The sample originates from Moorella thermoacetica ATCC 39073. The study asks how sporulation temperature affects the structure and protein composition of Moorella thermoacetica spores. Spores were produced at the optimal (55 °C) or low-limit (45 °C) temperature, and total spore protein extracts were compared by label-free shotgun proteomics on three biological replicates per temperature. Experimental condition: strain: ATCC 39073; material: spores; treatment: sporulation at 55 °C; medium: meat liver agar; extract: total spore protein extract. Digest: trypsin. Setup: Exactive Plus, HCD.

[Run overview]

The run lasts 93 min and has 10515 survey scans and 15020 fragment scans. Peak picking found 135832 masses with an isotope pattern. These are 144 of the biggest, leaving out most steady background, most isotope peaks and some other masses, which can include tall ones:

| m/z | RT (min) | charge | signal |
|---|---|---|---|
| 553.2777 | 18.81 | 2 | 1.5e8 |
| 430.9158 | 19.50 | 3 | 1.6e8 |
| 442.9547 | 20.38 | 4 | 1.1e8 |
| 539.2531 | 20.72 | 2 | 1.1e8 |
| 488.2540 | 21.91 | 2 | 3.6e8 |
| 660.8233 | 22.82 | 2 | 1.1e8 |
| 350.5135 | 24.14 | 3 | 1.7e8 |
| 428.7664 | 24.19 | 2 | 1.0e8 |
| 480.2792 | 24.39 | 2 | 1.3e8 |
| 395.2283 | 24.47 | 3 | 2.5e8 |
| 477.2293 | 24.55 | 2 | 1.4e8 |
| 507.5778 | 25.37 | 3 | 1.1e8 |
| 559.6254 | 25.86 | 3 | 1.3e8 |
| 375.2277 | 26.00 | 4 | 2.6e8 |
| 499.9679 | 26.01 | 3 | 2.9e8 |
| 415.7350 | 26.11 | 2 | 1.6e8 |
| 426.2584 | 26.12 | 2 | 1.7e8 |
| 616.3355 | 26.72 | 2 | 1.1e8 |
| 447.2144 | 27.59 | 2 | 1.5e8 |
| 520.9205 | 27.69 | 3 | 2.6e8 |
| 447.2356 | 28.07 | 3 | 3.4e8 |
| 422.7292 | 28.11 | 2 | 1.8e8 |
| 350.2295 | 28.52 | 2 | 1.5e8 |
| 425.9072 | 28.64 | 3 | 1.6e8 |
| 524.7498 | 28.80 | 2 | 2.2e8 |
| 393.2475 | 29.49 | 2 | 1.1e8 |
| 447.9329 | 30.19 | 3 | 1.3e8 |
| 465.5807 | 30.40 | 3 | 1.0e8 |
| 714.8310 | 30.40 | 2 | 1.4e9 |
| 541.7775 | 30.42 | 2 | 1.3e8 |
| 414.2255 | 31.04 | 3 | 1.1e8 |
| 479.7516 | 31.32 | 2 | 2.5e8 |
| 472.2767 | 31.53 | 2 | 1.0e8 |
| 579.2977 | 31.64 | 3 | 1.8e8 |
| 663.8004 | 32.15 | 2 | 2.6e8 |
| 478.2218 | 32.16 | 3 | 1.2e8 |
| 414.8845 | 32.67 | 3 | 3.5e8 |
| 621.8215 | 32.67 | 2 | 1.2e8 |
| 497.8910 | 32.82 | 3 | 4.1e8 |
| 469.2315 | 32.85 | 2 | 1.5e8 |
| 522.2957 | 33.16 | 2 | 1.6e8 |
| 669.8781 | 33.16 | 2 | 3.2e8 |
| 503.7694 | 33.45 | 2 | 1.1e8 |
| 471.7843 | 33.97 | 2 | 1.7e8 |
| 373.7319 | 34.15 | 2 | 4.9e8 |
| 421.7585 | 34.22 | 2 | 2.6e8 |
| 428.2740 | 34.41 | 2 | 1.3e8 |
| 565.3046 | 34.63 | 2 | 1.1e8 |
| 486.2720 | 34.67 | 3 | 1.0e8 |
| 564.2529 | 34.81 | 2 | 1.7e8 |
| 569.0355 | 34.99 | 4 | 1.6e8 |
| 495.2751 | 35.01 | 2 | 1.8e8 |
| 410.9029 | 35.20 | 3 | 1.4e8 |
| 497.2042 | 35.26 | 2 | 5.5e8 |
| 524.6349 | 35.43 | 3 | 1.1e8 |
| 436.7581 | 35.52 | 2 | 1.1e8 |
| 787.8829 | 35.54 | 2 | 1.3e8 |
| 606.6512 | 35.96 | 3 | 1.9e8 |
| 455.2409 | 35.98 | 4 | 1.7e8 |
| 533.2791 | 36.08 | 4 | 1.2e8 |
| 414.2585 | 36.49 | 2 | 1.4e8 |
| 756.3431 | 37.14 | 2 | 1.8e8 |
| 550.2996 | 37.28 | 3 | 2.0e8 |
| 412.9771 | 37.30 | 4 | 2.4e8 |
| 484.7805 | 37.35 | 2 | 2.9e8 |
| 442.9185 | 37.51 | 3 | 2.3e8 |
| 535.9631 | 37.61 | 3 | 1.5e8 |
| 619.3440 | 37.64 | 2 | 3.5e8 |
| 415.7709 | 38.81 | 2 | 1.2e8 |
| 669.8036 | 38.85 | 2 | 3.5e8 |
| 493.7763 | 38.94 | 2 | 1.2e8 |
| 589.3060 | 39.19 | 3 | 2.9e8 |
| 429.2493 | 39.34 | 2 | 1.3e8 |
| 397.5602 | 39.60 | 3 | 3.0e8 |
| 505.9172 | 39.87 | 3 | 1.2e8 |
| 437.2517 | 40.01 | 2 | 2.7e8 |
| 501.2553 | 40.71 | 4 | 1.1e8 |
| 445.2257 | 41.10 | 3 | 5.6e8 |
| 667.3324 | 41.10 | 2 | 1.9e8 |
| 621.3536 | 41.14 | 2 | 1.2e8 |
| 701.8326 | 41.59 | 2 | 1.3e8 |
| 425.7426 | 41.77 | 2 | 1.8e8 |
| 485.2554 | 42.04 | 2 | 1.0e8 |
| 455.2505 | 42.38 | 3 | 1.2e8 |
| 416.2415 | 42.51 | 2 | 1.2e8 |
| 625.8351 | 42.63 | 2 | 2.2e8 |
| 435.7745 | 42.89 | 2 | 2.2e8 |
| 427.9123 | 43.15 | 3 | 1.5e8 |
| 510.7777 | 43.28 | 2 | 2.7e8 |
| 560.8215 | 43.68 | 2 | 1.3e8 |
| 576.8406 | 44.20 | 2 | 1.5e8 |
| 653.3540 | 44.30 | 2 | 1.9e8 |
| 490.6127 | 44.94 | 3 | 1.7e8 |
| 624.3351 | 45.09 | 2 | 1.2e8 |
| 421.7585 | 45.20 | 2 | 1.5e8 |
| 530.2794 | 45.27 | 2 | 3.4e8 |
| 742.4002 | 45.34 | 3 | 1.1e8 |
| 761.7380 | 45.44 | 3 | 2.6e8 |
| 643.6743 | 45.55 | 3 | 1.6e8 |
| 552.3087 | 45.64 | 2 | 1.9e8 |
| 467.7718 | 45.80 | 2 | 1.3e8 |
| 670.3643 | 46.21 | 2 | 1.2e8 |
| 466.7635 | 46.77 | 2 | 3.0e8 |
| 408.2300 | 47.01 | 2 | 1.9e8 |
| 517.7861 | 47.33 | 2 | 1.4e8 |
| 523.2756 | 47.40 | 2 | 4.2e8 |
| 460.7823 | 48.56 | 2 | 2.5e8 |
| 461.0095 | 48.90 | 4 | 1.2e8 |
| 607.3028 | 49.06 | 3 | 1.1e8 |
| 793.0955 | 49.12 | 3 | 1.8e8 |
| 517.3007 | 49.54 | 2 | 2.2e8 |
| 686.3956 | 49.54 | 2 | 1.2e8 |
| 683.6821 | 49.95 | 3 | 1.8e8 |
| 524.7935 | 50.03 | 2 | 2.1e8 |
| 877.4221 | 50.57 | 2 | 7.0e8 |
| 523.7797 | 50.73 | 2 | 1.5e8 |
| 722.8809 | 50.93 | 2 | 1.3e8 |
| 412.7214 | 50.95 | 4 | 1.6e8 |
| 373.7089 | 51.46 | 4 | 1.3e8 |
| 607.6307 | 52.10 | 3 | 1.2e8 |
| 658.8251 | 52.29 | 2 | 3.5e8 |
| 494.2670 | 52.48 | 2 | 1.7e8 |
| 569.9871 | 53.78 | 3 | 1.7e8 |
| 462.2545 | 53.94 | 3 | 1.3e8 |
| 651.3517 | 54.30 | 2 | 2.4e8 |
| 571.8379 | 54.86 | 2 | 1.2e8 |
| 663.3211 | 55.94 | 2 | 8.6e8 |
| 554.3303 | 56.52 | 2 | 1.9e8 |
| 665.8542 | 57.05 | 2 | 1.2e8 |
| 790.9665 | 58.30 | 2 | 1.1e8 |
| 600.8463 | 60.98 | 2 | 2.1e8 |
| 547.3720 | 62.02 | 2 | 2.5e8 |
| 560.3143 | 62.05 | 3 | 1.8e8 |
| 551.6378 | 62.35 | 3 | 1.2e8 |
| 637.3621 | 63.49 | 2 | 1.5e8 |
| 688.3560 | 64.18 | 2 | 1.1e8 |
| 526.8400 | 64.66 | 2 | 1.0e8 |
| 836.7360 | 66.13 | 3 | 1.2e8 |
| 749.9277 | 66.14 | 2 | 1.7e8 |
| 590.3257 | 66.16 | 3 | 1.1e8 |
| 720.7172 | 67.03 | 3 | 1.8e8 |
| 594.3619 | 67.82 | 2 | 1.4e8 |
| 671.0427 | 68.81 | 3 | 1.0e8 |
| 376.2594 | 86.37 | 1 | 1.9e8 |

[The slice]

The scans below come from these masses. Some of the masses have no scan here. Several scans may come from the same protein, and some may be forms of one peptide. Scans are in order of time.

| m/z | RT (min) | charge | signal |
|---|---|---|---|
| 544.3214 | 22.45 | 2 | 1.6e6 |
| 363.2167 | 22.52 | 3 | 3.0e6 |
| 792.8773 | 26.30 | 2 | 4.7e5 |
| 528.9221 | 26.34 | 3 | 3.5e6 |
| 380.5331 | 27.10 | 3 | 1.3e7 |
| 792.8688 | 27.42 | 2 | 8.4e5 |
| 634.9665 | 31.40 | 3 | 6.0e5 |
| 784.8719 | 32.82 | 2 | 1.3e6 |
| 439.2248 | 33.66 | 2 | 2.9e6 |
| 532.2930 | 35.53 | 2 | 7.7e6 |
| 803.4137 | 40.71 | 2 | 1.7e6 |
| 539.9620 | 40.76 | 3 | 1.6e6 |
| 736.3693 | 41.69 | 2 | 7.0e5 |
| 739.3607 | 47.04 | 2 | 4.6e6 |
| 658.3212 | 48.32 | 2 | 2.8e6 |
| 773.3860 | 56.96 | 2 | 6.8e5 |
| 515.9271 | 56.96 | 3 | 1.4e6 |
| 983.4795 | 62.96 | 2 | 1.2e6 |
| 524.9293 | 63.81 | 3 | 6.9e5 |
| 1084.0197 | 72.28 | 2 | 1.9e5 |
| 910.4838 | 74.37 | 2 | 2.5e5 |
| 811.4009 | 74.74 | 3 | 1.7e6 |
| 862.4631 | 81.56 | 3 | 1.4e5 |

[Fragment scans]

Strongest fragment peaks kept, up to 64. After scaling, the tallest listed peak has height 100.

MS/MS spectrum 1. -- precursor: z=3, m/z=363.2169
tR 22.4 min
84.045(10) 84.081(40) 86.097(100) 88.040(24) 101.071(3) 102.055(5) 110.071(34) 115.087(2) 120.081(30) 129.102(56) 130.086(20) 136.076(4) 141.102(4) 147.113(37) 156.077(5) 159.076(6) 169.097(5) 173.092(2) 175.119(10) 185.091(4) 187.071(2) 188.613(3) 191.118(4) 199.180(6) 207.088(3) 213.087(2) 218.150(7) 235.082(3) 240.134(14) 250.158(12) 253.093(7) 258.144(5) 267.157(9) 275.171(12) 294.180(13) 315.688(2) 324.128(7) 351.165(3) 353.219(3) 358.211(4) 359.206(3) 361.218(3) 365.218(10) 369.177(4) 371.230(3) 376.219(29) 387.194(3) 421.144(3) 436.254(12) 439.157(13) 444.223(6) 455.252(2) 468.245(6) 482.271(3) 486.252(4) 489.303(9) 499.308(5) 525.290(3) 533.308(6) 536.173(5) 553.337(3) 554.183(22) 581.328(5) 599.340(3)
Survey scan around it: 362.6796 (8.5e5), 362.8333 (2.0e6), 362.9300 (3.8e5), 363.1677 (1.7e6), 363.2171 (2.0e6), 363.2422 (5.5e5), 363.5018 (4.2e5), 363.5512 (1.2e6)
Fragment ions: y1+ +K 147.113; y2+ +A 218.150; y3+ +G 275.171; y4+ +T 376.219; y4++ 188.613; y5+ +I 489.303; b2+ +EK 258.144; b4+ +EV 486.252; b5+ +L 599.340; y1-H2O+ 129.102; y1-NH3+ 130.086; y4-H2O+ 358.211; b2-H2O+ 240.134; b3-H2O+ 369.177; b3-H2O++ 185.091; b4-H2O+ 468.245; b5-H2O+ 581.328; a1+ 102.055; imm(E-H2O) 84.045; imm(K-NH3) 84.081; imm(L/I) 86.097
Putative peptide: EKEVLITGAK
Confidence: 99%
Alternative assignments: nothing close
From: Vitamin B12-dependent ribonucleotide reductase (Moth_1137, Q2RJD8)
Probably mixed in: HDADDPAAFK (3+), giving b2+ 253.093; y2+ 294.180; b3+ 324.128; y3+ 365.218; y4+ 436.254; b4+ 439.157; y5+ 533.308; b5+ 554.183

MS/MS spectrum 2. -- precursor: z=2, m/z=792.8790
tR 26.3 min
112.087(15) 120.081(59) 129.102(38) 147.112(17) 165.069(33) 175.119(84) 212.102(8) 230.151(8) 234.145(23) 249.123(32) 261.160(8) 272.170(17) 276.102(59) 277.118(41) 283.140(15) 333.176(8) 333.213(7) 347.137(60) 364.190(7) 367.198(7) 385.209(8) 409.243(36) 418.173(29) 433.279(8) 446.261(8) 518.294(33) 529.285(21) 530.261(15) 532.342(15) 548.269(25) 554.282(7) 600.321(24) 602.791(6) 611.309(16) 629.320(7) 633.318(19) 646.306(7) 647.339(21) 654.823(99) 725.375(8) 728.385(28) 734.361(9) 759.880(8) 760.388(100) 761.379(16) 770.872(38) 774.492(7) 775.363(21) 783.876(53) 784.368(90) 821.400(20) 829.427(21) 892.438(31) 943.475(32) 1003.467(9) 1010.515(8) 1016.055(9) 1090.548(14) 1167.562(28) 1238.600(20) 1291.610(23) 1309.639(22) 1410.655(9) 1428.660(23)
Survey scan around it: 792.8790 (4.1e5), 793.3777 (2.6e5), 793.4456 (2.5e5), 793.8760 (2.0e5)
Fragment ions: y1+ +K 147.112; y2+ +S 234.145; y3+ +V 333.213; y5+ +NA 518.294; y6+ +D 633.318; y7+ +T 734.361; y8+ +S 821.400; y9+ +A 892.438; y11+ +FQ 1167.562; y12+ +A 1238.600; y13+ +A 1309.639; b2+ +M(ox)Q 276.102; b3+ +A 347.137; b4+ +A 418.173; y1-H2O+ 129.102; y10-NH3+ 1003.467; b2-CH4SO+ 212.102; b3-CH4SO+ 283.140; imm(F) 120.081
Putative peptide: M(ox)QAAFQASTDNAVSK
Confidence: 90%
Alternative assignments: nothing close
From: Vitamin B12-dependent ribonucleotide reductase (Moth_1137, Q2RJD8)

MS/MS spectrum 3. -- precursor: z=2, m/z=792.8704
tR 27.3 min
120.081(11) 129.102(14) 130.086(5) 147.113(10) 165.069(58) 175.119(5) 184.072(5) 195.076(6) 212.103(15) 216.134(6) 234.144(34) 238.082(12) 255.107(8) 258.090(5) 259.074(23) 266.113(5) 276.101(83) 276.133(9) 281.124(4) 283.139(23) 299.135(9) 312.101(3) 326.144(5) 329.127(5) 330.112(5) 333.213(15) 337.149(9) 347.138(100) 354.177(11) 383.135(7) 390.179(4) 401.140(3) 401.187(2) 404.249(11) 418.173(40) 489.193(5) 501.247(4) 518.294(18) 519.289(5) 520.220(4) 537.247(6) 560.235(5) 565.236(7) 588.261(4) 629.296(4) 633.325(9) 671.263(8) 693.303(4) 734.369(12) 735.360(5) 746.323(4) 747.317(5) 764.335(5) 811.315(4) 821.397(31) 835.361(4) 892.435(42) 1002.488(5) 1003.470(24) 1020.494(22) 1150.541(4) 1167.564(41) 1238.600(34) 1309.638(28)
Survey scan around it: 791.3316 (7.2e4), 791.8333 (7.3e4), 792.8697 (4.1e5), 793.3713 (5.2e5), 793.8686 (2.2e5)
Same precursor as scan 2. The peaks in common include scan 2's y5+, y6+, y7+, y8+, y9+, y11+, y12+ and y13+.
Fragment ions: y1+ +K 147.113; y2+ +S 234.144; y3+ +V 333.213; y4+ +A 404.249; y5+ +N 518.294; y6+ +D 633.325; y7+ +T 734.369; y8+ +S 821.397; y9+ +A 892.435; y10+ +Q 1020.494; y11+ +F 1167.564; y12+ +A 1238.600; y13+ +A 1309.638; b2+ +M(ox)Q 276.101; b3+ +A 347.138; b4+ +A 418.173; b6+ +FQ 693.303; b7+ +A 764.335; y1-H2O+ 129.102; y1-NH3+ 130.086; y2-H2O+ 216.134; y10-H2O+ 1002.488; y10-NH3+ 1003.470; y11-NH3+ 1150.541; b2-CH4SO+ 212.103; b2-H2O+ 258.090; b2-NH3+ 259.074; b3-CH4SO+ 283.139; b3-H2O+ 329.127; b3-NH3+ 330.112; b4-CH4SO+ 354.177; b5-CH4SO+ 501.247; b7-H2O+ 746.323; b7-NH3+ 747.317; a4+ 390.179; FQ internal 276.133; imm(F) 120.081
Putative peptide: M(ox)QAAFQASTDNAVSK
Confidence: 99%
Alternative assignments: nothing close
From: Vitamin B12-dependent ribonucleotide reductase (Moth_1137, Q2RJD8)

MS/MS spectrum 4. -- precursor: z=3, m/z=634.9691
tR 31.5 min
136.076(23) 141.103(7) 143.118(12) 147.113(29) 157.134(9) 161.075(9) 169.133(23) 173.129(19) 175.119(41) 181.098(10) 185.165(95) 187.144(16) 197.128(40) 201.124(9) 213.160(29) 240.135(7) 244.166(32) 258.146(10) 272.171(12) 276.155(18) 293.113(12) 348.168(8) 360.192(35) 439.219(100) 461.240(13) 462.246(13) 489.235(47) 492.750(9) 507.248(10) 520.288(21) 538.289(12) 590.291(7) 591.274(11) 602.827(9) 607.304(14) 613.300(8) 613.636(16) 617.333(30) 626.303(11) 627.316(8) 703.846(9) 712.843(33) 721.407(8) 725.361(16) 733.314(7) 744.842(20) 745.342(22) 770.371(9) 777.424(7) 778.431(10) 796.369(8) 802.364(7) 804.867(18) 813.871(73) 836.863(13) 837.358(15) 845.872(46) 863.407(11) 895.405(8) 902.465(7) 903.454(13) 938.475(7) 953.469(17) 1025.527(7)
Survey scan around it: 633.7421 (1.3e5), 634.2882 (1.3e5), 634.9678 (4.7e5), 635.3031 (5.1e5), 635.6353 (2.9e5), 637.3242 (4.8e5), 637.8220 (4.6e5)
Fragment ions: none
Putative peptide: unidentified

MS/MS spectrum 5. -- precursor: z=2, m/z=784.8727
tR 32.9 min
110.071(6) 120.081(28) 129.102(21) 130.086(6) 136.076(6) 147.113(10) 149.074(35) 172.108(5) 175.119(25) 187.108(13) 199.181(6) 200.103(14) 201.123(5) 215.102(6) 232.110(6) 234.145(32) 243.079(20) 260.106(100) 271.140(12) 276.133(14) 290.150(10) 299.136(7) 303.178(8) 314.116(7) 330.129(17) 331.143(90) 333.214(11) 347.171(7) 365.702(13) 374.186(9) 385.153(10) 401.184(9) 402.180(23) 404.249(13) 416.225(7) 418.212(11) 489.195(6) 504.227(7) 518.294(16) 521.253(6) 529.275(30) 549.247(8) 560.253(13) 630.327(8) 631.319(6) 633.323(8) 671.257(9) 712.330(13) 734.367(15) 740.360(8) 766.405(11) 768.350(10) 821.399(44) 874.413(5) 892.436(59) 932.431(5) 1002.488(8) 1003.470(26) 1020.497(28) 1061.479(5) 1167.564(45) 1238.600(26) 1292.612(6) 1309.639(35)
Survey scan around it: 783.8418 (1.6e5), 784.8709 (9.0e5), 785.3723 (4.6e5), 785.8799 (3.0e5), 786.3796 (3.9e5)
Compared with scan 3, the neutral mass is about 16.00 Da lighter. Recurring here: that scan's y6+, y7+, y8+, y9+, y10+, y11+, y12+ and y13+. Moved by the same mass: scan 3's b2+ to 260.106, b3+ to 331.143, b4+ to 402.180.
Fragment ions: y1+ +K 147.113; y2+ +S 234.145; y3+ +V 333.214; y4+ +A 404.249; y5+ +N 518.294; y6+ +D 633.323; y7+ +T 734.367; y8+ +S 821.399; y9+ +A 892.436; y10+ +Q 1020.497; y11+ +F 1167.564; y12+ +A 1238.600; y13+ +A 1309.639; b2+ +MQ 260.106; b3+ +A 331.143; b4+ +A 402.180; b5+ +F 549.247; y1-H2O+ 129.102; y1-NH3+ 130.086; y10-H2O+ 1002.488; y10-NH3+ 1003.470; y13-NH3+ 1292.612; b2-NH3+ 243.079; b3-NH3+ 314.116; b4-NH3+ 385.153; a2+ 232.110; a4+ 374.186; a5+ 521.253; QA-CO internal 172.108; VS internal 187.108; QA internal 200.103; QAA internal 271.140; FQ internal 276.133; AAF internal 290.150; AFQ internal 347.171; QAAF internal 418.212; imm(F) 120.081
Putative peptide: MQAAFQASTDNAVSK
Confidence: 99%
Alternative assignments: nothing close
From: Vitamin B12-dependent ribonucleotide reductase (Moth_1137, Q2RJD8)

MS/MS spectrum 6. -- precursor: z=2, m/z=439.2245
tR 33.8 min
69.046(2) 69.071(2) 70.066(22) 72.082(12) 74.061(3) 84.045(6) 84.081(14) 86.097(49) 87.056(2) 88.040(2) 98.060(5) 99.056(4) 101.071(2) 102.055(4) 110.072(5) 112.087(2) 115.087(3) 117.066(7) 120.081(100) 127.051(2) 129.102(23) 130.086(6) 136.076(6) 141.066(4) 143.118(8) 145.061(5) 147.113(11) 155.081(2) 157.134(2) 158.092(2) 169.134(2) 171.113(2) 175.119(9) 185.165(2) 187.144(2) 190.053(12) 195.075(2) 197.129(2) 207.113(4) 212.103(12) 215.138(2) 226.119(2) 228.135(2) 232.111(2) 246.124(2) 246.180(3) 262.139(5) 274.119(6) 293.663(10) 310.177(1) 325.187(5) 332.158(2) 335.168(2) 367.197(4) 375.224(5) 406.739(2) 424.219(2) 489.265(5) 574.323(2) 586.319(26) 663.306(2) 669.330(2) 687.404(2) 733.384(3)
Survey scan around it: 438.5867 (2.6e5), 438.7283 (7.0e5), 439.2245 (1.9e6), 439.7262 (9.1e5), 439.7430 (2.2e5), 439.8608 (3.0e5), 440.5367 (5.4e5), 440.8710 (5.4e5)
Fragment ions: y1+ +K 147.113; y2+ +D 262.139; y3+ +I 375.224; y4+ +N 489.265; y5+ +P 586.319; y5++ 293.663; y6+ +F 733.384; y6++ 367.197; b2+ +GS 145.061; y1-H2O+ 129.102; y1-NH3+ 130.086; b2-H2O+ 127.051; b3-H2O+ 274.119; a2+ 117.066; PN internal 212.103; NI internal 228.135; PNI internal 325.187; SFP internal 332.158; imm(P) 70.066; imm(K-NH3) 84.081; imm(L/I) 86.097; imm(N) 87.056; imm(D) 88.040; imm(F) 120.081
Putative peptide: GSFPNIDK
Confidence: 99%
Alternative assignments: nothing close
From: Vitamin B12-dependent ribonucleotide reductase (Moth_1137, Q2RJD8)

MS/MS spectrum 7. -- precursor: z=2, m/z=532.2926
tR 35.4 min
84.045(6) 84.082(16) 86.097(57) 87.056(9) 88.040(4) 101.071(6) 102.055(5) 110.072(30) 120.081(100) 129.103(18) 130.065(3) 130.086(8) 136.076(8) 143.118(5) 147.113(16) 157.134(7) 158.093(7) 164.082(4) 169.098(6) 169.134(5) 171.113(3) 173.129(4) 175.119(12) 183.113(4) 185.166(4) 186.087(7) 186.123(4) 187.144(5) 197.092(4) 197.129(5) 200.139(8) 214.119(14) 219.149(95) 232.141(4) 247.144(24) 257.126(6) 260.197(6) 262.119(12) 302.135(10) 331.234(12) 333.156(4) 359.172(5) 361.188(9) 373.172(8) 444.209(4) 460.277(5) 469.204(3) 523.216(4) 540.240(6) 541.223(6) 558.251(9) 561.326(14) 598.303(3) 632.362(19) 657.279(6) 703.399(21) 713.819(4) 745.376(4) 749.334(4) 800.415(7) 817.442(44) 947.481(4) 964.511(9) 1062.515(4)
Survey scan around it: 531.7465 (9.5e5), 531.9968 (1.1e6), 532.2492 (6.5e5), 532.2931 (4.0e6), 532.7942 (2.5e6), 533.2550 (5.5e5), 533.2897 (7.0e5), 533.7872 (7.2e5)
Fragment ions: y1+ +K 147.113; y2+ +I 260.197; y3+ +A 331.234; y4+ +E 460.277; y5+ +T 561.326; y6+ +A 632.362; y7+ +A 703.399; y8+ +N 817.442; y9+ +F 964.511; b2+ +VF 247.144; b3+ +N 361.188; y1-H2O+ 129.103; y1-NH3+ 130.086; y8-NH3+ 800.415; y9-NH3+ 947.481; a2+ 219.149; NA-CO internal 158.093; NA internal 186.087; NAA internal 257.126; FN internal 262.119; ATE internal 302.135; FNA internal 333.156; AATE internal 373.172; imm(E-H2O) 84.045; imm(K-NH3) 84.082; imm(L/I) 86.097; imm(N) 87.056; imm(E) 102.055; imm(F) 120.081
Putative peptide: VFNAATEAIK
Confidence: 99%
Alternative assignments: nothing close
From: Vitamin B12-dependent ribonucleotide reductase (Moth_1137, Q2RJD8)

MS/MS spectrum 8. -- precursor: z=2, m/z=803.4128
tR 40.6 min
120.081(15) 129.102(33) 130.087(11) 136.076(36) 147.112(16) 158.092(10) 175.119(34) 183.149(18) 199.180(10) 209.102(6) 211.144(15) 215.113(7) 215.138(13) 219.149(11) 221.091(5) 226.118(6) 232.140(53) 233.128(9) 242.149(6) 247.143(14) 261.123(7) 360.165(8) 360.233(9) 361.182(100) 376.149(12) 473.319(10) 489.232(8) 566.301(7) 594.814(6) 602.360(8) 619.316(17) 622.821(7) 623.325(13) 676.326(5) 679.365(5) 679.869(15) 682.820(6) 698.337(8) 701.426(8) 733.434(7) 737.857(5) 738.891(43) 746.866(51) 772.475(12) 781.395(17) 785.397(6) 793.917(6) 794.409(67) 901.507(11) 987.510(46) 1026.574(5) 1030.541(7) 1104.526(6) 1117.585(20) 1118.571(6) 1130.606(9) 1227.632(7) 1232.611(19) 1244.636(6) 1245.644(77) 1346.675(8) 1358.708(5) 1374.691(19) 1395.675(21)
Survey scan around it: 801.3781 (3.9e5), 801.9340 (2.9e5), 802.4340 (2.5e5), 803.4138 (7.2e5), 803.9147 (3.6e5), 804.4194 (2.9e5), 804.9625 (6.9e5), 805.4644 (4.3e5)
Fragment ions: y1+ +K 147.112; y3+ +GR 360.233; y4+ +L 473.319; y5+ +E 602.360; y6+ +V 701.426; y7+ +A 772.475; y8+ +E 901.507; y9+ +E 1030.541; y10+ +S 1117.585; y11+ +D 1232.611; y12+ +Y 1395.675; y12++ 698.337; y13++ +P 746.866; b2+ +LP 211.144; b4+ +YD 489.232; y1-H2O+ 129.102; y1-NH3+ 130.087; y13-H2O++ 737.857; a2+ 183.149; precursor-H2O++ 794.409; PYD internal 376.149; imm(Y) 136.076
Putative peptide: LPYDSEEAVELGRK
Confidence: 99%
Alternative assignments: nothing close
From: Vitamin B12-dependent ribonucleotide reductase (Moth_1137, Q2RJD8)

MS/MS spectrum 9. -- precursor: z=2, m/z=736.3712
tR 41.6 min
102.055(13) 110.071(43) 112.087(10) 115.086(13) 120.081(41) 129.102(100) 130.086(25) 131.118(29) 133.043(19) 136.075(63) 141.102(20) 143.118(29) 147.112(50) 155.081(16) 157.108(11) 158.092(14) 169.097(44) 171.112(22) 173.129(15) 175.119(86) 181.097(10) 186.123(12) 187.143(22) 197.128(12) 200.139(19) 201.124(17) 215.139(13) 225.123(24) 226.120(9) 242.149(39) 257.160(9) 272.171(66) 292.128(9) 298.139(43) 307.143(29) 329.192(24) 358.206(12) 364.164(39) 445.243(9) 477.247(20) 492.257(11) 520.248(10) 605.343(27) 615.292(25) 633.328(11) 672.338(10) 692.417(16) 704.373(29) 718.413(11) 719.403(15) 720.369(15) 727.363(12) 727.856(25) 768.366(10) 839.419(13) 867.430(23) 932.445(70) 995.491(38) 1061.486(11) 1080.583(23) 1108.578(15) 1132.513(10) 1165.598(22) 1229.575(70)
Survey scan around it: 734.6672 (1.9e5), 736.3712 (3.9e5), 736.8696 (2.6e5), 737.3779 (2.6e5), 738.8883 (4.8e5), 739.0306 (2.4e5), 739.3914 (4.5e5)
Fragment ions: y1+ +K 147.112; y2+ +C(cam) 307.143; y3+ +G 364.164; y4+ +L 477.247; y6+ +YQ 768.366; y7+ +A 839.419; b4+ 520.248; b5+ +L 633.328; b6+ +A 704.373; b7+ +Y 867.430; b8+ +Q 995.491; b9+ +L 1108.578; b10+ +G 1165.598; y1-H2O+ 129.102; y1-NH3+ 130.086; a9+ 1080.583; precursor-H2O++ 727.363; precursor-NH3++ 727.856; imm(E) 102.055; imm(R-NH3) 112.087; imm(C(cam)) 133.043; imm(Y) 136.075
Putative peptide: RAYELAYQLGC(cam)K
Confidence: 99%
Alternative assignments: nothing close
From: Vitamin B12-dependent ribonucleotide reductase (Moth_1137, Q2RJD8)
Probably mixed in: IQPAEPDDLYPGR (2+), giving y1+ 175.119; b2+ 242.149; y3+ 329.192; y4+ 492.257; y5+ 605.343; y6+ 720.369; y8+ 932.445; y9+ 1061.486; y11+ 1229.575

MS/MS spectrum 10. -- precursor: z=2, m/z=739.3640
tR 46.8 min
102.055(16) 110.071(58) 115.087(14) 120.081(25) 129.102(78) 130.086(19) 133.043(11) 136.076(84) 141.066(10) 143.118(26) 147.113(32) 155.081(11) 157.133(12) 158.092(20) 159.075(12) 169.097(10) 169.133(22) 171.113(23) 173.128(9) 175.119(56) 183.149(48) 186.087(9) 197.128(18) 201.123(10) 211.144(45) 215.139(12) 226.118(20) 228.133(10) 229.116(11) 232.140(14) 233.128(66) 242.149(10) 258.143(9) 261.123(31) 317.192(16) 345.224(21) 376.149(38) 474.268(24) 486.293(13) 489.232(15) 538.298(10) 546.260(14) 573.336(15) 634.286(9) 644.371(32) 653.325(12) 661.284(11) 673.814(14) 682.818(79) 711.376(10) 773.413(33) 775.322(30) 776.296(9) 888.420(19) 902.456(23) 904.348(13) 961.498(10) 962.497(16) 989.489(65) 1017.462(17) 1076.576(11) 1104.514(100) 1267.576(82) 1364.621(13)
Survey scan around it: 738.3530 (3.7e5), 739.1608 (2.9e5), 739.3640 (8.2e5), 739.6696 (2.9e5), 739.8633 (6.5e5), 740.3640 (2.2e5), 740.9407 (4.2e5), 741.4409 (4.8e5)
Relative to scan 8, this peptide measures about 128.10 Da lighter. The peaks in common include scan 8's b2+ and b4+. Shifted by that mass: that scan's y3+ to 232.140 (y2+ here), y4+ to 345.224 (y3+ here), y5+ to 474.268 (y4+ here), y6+ to 573.336 (y5+ here), y7+ to 644.371 (y6+ here).
Fragment ions: y1+ +R 175.119; y2+ +G 232.140; y3+ +L 345.224; y4+ +E 474.268; y5+ +V 573.336; y6+ +A 644.371; y7+ +E 773.413; y8+ +E 902.456; y9+ +S 989.489; y10+ +D 1104.514; y11+ +Y 1267.576; y11++ 634.286; y12+ +P 1364.621; y12++ 682.818; b2+ +LP 211.144; b4+ +YD 489.232; y1-NH3+ 158.092; y12-H2O++ 673.814; a2+ 183.149; VE-CO internal 201.123; VE internal 229.116; PY-CO internal 233.128; PY internal 261.123; PYD internal 376.149; imm(E) 102.055; imm(Y) 136.076
Putative peptide: LPYDSEEAVELGR
Confidence: 99%
Alternative assignments: nothing close
From: Vitamin B12-dependent ribonucleotide reductase (Moth_1137, Q2RJD8)
Probably mixed in: GLEEM(ox)C(cam)PAPVVEINDNDAAR (3+), giving b2+ 171.113; y3+ 317.192; y5+ 546.260; y6+ 661.284; y8+ 888.420; b8+ 904.348; y9+ 1017.462

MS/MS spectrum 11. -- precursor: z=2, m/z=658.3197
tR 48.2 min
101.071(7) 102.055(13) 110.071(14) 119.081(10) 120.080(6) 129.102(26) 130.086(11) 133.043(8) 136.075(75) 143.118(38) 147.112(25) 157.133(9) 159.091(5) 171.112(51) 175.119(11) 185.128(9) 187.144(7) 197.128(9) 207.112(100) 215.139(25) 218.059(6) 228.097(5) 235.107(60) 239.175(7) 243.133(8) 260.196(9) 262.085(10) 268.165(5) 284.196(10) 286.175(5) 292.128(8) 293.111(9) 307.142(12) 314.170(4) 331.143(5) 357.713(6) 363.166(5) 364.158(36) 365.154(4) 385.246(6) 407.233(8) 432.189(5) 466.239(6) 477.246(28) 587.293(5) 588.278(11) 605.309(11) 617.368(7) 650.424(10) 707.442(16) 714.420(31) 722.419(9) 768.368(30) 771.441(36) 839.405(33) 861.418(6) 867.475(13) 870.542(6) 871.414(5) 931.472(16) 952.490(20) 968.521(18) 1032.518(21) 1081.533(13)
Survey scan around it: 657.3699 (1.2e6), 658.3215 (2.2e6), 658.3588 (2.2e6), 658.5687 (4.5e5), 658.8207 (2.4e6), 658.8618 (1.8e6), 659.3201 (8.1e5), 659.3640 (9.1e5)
Against scan 9, the neutral mass is about 156.10 Da lighter. The peaks in common include scan 9's y1+, y2+, y4+ and y6+. Moved by the same mass: scan 9's b8+ to 839.405 (b7+ here), b9+ to 952.490 (b8+ here).
Fragment ions: y1+ +K 147.112; y2+ +C(cam) 307.142; y4+ +LG 477.246; y5+ +Q 605.309; y6+ +Y 768.368; y9+ +ELA 1081.533; b2+ +AY 235.107; b3+ +E 364.158; b7+ 839.405; b8+ +L 952.490; y1-H2O+ 129.102; y1-NH3+ 130.086; y5-NH3+ 588.278; a2+ 207.112; LA-CO internal 157.133; LA internal 185.128; EL-CO internal 215.139; GC(cam) internal 218.059; EL internal 243.133; YQ internal 292.128; YE internal 293.111; ELA internal 314.170; LGC(cam) internal 331.143; AYQ internal 363.166; imm(Q) 101.071; imm(E) 102.055; imm(C(cam)) 133.043; imm(Y) 136.075
Putative peptide: AYELAYQLGC(cam)K
Confidence: 99%
Alternative assignments: nothing close
From: Vitamin B12-dependent ribonucleotide reductase (Moth_1137, Q2RJD8)
Probably mixed in: VAITC(cam)GPPIM(ox)IK (2+), giving b2+ 171.112; y2+ 260.196; b3+ 284.196; b4+ 385.246; y3+ 407.233; y5+ 617.368; y6+ 714.420; y7+ 771.441; y8+ 931.472; y9+ 1032.518

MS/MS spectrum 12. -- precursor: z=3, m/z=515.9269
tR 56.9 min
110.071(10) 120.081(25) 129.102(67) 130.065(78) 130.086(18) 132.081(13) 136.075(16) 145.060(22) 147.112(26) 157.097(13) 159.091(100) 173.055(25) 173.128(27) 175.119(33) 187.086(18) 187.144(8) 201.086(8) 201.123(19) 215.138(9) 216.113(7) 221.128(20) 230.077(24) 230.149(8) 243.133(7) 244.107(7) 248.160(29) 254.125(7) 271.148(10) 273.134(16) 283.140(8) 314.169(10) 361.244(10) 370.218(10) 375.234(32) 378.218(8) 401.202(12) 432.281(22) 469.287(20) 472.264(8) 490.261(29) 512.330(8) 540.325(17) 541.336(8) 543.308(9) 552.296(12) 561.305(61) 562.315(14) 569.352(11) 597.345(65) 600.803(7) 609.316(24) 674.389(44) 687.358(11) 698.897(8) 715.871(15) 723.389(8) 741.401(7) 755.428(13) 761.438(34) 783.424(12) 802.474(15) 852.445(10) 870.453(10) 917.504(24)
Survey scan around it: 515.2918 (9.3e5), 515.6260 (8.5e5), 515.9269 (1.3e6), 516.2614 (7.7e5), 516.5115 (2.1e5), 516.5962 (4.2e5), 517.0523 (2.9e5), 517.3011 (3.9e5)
Fragment ions: y1+ +R 175.119; y3+ +TV 375.234; y4+ +D 490.261; y7+ +KLA 802.474; y8+ +D 917.504; y9++ +W 552.296; y10++ +N 609.316; y12++ +GV 687.358; y13++ +G 715.871; b2+ +DG 173.055; b3+ +G 230.077; y10-NH3++ 600.803; a2+ 145.060; LADT internal 401.202; imm(W) 159.091
Putative peptide: DGGVNWDKLADTVR
Confidence: 99%
Alternative assignments: nothing close
From: Vitamin B12-dependent ribonucleotide reductase (Moth_1137, Q2RJD8)
Probably mixed in: NRVVAGWSLEALTK (3+), giving y1+ 147.112; y2+ 248.160; y3+ 361.244; b3+ 370.218; y4+ 432.281; b4+ 469.287; b5+ 540.325; b6+ 597.345; y7+ 761.438; b7+ 783.424; b8+ 870.453

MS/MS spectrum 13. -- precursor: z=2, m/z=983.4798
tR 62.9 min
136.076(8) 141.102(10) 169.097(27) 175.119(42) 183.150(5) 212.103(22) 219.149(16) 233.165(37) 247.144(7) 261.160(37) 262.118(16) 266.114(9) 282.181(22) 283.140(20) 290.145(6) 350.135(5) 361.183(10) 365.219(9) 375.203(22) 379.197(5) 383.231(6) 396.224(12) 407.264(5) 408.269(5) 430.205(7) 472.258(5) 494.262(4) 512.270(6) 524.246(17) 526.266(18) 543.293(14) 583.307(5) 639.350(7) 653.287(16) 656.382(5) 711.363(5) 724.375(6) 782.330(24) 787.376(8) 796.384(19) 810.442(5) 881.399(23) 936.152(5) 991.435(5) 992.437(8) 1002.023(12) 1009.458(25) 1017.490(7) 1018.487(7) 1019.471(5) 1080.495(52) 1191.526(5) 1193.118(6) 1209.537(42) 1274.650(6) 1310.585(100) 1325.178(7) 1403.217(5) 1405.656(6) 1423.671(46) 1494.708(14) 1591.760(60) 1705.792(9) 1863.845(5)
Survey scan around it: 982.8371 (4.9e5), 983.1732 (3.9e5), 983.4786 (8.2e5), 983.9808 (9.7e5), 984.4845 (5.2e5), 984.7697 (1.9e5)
Fragment ions: y1+ +R 175.119; y2+ +D 290.145; y3+ +A 361.183; y4+ +Y 524.246; y5+ +E 653.287; y6+ +E 782.330; y7+ +V 881.399; y8+ +Q 1009.458; y9+ +A 1080.495; y10+ +E 1209.537; y11+ +T 1310.585; y12+ +L 1423.671; y13+ +A 1494.708; y14+ +P 1591.760; y14++ 796.384; y15+ +N 1705.792; b2+ +IF 261.160; b3+ +N 375.203; b4+ +P 472.258; b5+ +A 543.293; b6+ +L 656.382; y8-NH3+ 992.437; y10-H2O+ 1191.526; y12-H2O+ 1405.656; y14-H2O++ 787.376; b5-NH3+ 526.266; b6-NH3+ 639.350; a2+ 233.165; PA-CO internal 141.102; PA internal 169.097; NP internal 212.103; FN internal 262.118; PAL internal 282.181; NPA internal 283.140; YAD internal 350.135; PALT internal 383.231; NPAL internal 396.224; PALTE internal 512.270; PALTEA internal 583.307; imm(Y) 136.076
Putative peptide: IFNPALTEAQVEEYADR
Confidence: 99%
Alternative assignments: nothing close
From: Vitamin B12-dependent ribonucleotide reductase (Moth_1137, Q2RJD8)

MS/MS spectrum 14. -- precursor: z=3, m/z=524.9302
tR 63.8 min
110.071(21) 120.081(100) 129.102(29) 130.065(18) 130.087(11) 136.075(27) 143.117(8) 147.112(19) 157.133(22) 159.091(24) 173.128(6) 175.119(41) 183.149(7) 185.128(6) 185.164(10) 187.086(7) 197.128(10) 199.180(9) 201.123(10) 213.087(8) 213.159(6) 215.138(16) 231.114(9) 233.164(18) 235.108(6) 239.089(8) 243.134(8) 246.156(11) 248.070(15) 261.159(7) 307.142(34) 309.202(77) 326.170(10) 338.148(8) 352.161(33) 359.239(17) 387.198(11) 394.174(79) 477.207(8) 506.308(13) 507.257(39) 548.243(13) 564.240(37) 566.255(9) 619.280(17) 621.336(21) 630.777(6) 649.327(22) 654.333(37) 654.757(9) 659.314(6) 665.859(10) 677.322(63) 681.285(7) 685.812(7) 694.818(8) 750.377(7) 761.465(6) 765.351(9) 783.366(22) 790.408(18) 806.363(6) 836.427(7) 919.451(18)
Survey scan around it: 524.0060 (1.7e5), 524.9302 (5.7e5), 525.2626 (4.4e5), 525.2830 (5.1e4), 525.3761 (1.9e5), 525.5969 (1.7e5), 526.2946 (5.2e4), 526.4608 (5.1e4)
Fragment ions: y1+ +K 147.112; y2+ +C(cam) 307.142; y3+ +S 394.174; y4+ +I 507.257; y6+ +EF 783.366; b3+ +VDH 352.161; b5+ +PD 564.240; b6+ +I 677.322; b7+ +L 790.408; b8+ +E 919.451; y1-H2O+ 129.102; y1-NH3+ 130.087; y6-H2O+ 765.351; b6-H2O+ 659.314; a6+ 649.327; IS-CO internal 173.128; IS internal 201.123; PD internal 213.087; LE-CO internal 215.138; FI-CO internal 233.164; LE internal 243.134; SC(cam) internal 248.070; FI internal 261.159; PDI internal 326.170; imm(H) 110.071; imm(F) 120.081
Putative peptide: VDHPDILEFISC(cam)K
Confidence: 99%
Alternative assignments: nothing close
From: Vitamin B12-dependent ribonucleotide reductase (Moth_1137, Q2RJD8)

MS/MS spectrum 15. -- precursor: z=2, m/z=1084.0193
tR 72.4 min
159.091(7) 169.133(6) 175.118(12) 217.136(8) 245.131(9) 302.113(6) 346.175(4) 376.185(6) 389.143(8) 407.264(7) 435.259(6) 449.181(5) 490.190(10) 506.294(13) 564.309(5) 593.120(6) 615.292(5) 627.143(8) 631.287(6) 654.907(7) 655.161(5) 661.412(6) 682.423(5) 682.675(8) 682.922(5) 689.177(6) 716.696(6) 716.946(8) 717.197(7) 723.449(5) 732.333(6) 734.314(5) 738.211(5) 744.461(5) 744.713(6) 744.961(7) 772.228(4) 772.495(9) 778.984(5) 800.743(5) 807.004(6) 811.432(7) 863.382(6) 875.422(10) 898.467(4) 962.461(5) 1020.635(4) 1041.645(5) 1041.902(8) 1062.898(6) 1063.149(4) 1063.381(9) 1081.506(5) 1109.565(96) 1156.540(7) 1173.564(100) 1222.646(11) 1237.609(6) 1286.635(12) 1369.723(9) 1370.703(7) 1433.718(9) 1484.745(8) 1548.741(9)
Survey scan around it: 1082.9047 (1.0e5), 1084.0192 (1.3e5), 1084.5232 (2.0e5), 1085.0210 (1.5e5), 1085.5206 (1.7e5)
Fragment ions: y1+ +R 175.118; y9+ 962.461; y11+ +PN 1173.564; y12+ +L 1286.635; y13+ +F 1433.718; y14+ +D 1548.741; b2+ +LM 245.131; b3+ +T 346.175; b6+ +SWD 734.314; y9-CH4SO+ 898.467; y11-CH4SO+ 1109.565; y11-NH3+ 1156.540; y12-CH4SO+ 1222.646; y13-CH4SO+ 1369.723; y14-CH4SO+ 1484.745; a2+ 217.136; DFL internal 376.185; SWD internal 389.143; WDF internal 449.181; TSWD internal 490.190; imm(W) 159.091
Putative peptide: LMTSWDFLPNSPTLM(ox)NAGR
Confidence: 90%
Alternative assignments: nothing close
From: Vitamin B12-dependent ribonucleotide reductase (Moth_1137, Q2RJD8)

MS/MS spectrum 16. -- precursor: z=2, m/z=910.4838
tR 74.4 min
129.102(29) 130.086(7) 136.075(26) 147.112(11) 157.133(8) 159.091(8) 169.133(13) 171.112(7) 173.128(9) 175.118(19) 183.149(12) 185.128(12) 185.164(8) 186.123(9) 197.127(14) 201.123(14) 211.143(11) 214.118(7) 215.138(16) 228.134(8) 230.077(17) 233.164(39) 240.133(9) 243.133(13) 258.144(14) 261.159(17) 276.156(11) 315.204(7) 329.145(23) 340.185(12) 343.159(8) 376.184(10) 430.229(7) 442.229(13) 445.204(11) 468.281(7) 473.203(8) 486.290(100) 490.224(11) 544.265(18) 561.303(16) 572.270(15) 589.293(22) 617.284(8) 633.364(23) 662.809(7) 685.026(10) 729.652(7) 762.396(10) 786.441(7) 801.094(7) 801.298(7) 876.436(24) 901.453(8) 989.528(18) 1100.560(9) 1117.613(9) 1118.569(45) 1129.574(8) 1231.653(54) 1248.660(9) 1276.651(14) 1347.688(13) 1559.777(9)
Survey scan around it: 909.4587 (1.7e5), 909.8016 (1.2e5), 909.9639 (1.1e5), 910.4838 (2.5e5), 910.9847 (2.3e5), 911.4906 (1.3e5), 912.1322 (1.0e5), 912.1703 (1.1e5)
Fragment ions: y1+ +K 147.112; y2+ +E 276.156; y4+ +PL 486.290; y5+ +F 633.364; y6+ +E 762.396; y7+ +N 876.436; y8+ +I 989.528; y9+ +E 1118.569; y10+ +I 1231.653; y13+ +DNV 1559.777; b2+ +FL 261.159; b3+ +D 376.184; b4+ +N 490.224; b5+ +V 589.293; y1-H2O+ 129.102; y1-NH3+ 130.086; y2-H2O+ 258.144; y4-H2O+ 468.281; y9-H2O+ 1100.560; b4-NH3+ 473.203; b5-NH3+ 572.270; a2+ 233.164; a5+ 561.303; PL-CO internal 183.149; NV-CO internal 186.123; PL internal 211.143; NV internal 214.118; IE-CO internal 215.138; IN internal 228.134; DN internal 230.077; IE internal 243.133; DNV internal 329.145; PLE internal 340.185; LDN internal 343.159; LDNV internal 442.229
Putative peptide: FLDNVIEINEFPLEK
Confidence: 90%
Alternative assignments: nothing close
From: Vitamin B12-dependent ribonucleotide reductase (Moth_1137, Q2RJD8)

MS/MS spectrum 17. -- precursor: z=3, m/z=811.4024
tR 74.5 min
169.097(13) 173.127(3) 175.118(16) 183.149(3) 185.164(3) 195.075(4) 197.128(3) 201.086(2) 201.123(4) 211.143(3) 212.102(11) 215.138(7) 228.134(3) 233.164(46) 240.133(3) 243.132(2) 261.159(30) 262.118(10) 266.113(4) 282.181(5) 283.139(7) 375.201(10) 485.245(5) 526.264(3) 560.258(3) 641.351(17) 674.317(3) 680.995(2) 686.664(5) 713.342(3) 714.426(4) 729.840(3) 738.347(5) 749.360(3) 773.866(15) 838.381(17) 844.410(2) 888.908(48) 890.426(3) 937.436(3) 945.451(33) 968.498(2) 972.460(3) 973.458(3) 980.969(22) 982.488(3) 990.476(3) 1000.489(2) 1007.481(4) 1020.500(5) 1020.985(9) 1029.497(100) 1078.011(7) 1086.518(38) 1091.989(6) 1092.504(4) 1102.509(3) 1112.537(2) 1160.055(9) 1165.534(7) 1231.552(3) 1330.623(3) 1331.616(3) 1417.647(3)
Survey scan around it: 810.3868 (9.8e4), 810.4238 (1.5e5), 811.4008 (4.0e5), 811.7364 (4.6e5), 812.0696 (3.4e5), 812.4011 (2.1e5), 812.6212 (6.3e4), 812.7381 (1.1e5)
Against scan 13, the neutral mass is about 466.24 Da heavier. The peaks in common include that scan's b2+, b3+ and y1+. Shifted by that mass, divided by the ion's charge: scan 13's y4+ to 990.476 (y7+ here), y14++ to 1029.497 (y17++ here).
Fragment ions: y1+ +R 175.118; y3+ +FY 485.245; y4+ +R 641.351; y7+ +YAD 990.476; y8++ +E 560.258; y10++ +VE 674.317; y11++ +Q 738.347; y12++ +A 773.866; y13++ +E 838.381; y14++ +T 888.908; y15++ +L 945.451; y16++ +A 980.969; y17++ +P 1029.497; y17+++ 686.664; y18++ +N 1086.518; y19++ +F 1160.055; b2+ +IF 261.159; b3+ +N 375.201; y7-H2O+ 972.460; y7-NH3+ 973.458; y11-NH3++ 729.840; y17-H2O++ 1020.500; y17-NH3++ 1020.985; y18-NH3++ 1078.011; b5-NH3+ 526.264; a2+ 233.164; PA internal 169.097; LT-H2O internal 197.128; EA internal 201.086; NP internal 212.102; LT internal 215.138; QV internal 228.134; FN internal 262.118; PAL internal 282.181; NPA internal 283.139
Putative peptide: IFNPALTEAQVEEYADRFYR
Confidence: 99%
Alternative assignments: nothing close
From: Vitamin B12-dependent ribonucleotide reductase (Moth_1137, Q2RJD8)

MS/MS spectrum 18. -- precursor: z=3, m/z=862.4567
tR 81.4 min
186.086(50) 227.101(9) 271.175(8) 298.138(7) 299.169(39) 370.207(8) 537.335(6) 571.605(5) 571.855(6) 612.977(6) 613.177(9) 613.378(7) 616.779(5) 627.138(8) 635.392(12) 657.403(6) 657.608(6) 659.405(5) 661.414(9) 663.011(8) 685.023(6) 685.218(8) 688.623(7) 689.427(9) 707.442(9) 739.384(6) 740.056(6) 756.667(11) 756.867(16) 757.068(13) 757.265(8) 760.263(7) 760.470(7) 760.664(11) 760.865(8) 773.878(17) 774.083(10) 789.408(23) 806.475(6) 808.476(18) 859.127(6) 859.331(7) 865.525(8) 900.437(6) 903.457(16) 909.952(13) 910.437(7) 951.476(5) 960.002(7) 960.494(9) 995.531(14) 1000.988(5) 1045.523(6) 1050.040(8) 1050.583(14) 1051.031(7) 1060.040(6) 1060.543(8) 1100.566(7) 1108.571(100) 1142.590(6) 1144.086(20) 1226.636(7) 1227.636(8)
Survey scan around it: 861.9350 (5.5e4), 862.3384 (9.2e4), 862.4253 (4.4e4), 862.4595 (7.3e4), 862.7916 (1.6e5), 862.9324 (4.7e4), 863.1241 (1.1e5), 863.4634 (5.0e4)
Fragment ions: y13++ 789.408; y15++ +ID 903.457; y16++ +I 960.002; y17++ +A 995.531; y18++ +E 1060.040; y19++ +P 1108.571; y20++ +A 1144.086; b2+ +AN 186.086; b3+ +I 299.169; b4+ +A 370.207; y18-H2O++ 1051.031; a3+ 271.175; PE internal 227.101; APE internal 298.138; y18++ isotope 1060.543
Putative peptide: ANIAPEAIIDQLTSVSC(cam)PNFLRR
Confidence: 90%
Alternative assignments: nothing close
From: Vitamin B12-dependent ribonucleotide reductase (Moth_1137, Q2RJD8)

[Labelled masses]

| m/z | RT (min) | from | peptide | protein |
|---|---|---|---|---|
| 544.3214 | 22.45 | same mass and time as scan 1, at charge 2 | EKEVLITGAK | Vitamin B12-dependent ribonucleotide reductase (Q2RJD8) |
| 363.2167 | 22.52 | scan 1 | EKEVLITGAK | Vitamin B12-dependent ribonucleotide reductase (Q2RJD8) |
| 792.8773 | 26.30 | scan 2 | M(ox)QAAFQASTDNAVSK | Vitamin B12-dependent ribonucleotide reductase (Q2RJD8) |
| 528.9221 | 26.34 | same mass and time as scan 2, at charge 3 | M(ox)QAAFQASTDNAVSK | Vitamin B12-dependent ribonucleotide reductase (Q2RJD8) |
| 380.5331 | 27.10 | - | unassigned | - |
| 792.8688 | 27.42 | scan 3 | M(ox)QAAFQASTDNAVSK | Vitamin B12-dependent ribonucleotide reductase (Q2RJD8) |
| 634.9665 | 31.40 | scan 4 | unassigned | - |
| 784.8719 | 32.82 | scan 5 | MQAAFQASTDNAVSK | Vitamin B12-dependent ribonucleotide reductase (Q2RJD8) |
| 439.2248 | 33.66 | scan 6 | GSFPNIDK | Vitamin B12-dependent ribonucleotide reductase (Q2RJD8) |
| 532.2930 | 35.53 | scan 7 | VFNAATEAIK | Vitamin B12-dependent ribonucleotide reductase (Q2RJD8) |
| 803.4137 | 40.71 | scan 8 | LPYDSEEAVELGRK | Vitamin B12-dependent ribonucleotide reductase (Q2RJD8) |
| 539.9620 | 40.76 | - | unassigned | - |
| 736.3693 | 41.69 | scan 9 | RAYELAYQLGC(cam)K | Vitamin B12-dependent ribonucleotide reductase (Q2RJD8) |
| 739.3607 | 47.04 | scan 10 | LPYDSEEAVELGR | Vitamin B12-dependent ribonucleotide reductase (Q2RJD8) |
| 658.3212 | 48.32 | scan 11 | AYELAYQLGC(cam)K | Vitamin B12-dependent ribonucleotide reductase (Q2RJD8) |
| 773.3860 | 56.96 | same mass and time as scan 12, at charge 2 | DGGVNWDKLADTVR | Vitamin B12-dependent ribonucleotide reductase (Q2RJD8) |
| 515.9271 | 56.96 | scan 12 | DGGVNWDKLADTVR | Vitamin B12-dependent ribonucleotide reductase (Q2RJD8) |
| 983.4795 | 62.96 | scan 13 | IFNPALTEAQVEEYADR | Vitamin B12-dependent ribonucleotide reductase (Q2RJD8) |
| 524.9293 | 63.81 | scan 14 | VDHPDILEFISC(cam)K | Vitamin B12-dependent ribonucleotide reductase (Q2RJD8) |
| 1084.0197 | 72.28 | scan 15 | LMTSWDFLPNSPTLM(ox)NAGR | Vitamin B12-dependent ribonucleotide reductase (Q2RJD8) |
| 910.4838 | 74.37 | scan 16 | FLDNVIEINEFPLEK | Vitamin B12-dependent ribonucleotide reductase (Q2RJD8) |
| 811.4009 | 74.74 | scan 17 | IFNPALTEAQVEEYADRFYR | Vitamin B12-dependent ribonucleotide reductase (Q2RJD8) |
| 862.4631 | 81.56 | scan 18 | ANIAPEAIIDQLTSVSC(cam)PNFLRR | Vitamin B12-dependent ribonucleotide reductase (Q2RJD8) |

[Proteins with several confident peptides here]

- Scans 1, 2, 3, 5, 6, 7, 8, 9, 10, 11, 12, 13, 14, 15, 16, 17 and 18: 15 peptides of Vitamin B12-dependent ribonucleotide reductase (Moth_1137, Q2RJD8). These scans cover residues 44-82, 149-158, 173-185, 295-308, 313-327, 354-367, 388-395, 506-520, 535-546, 557-566 and 644-666 of its 765 residues.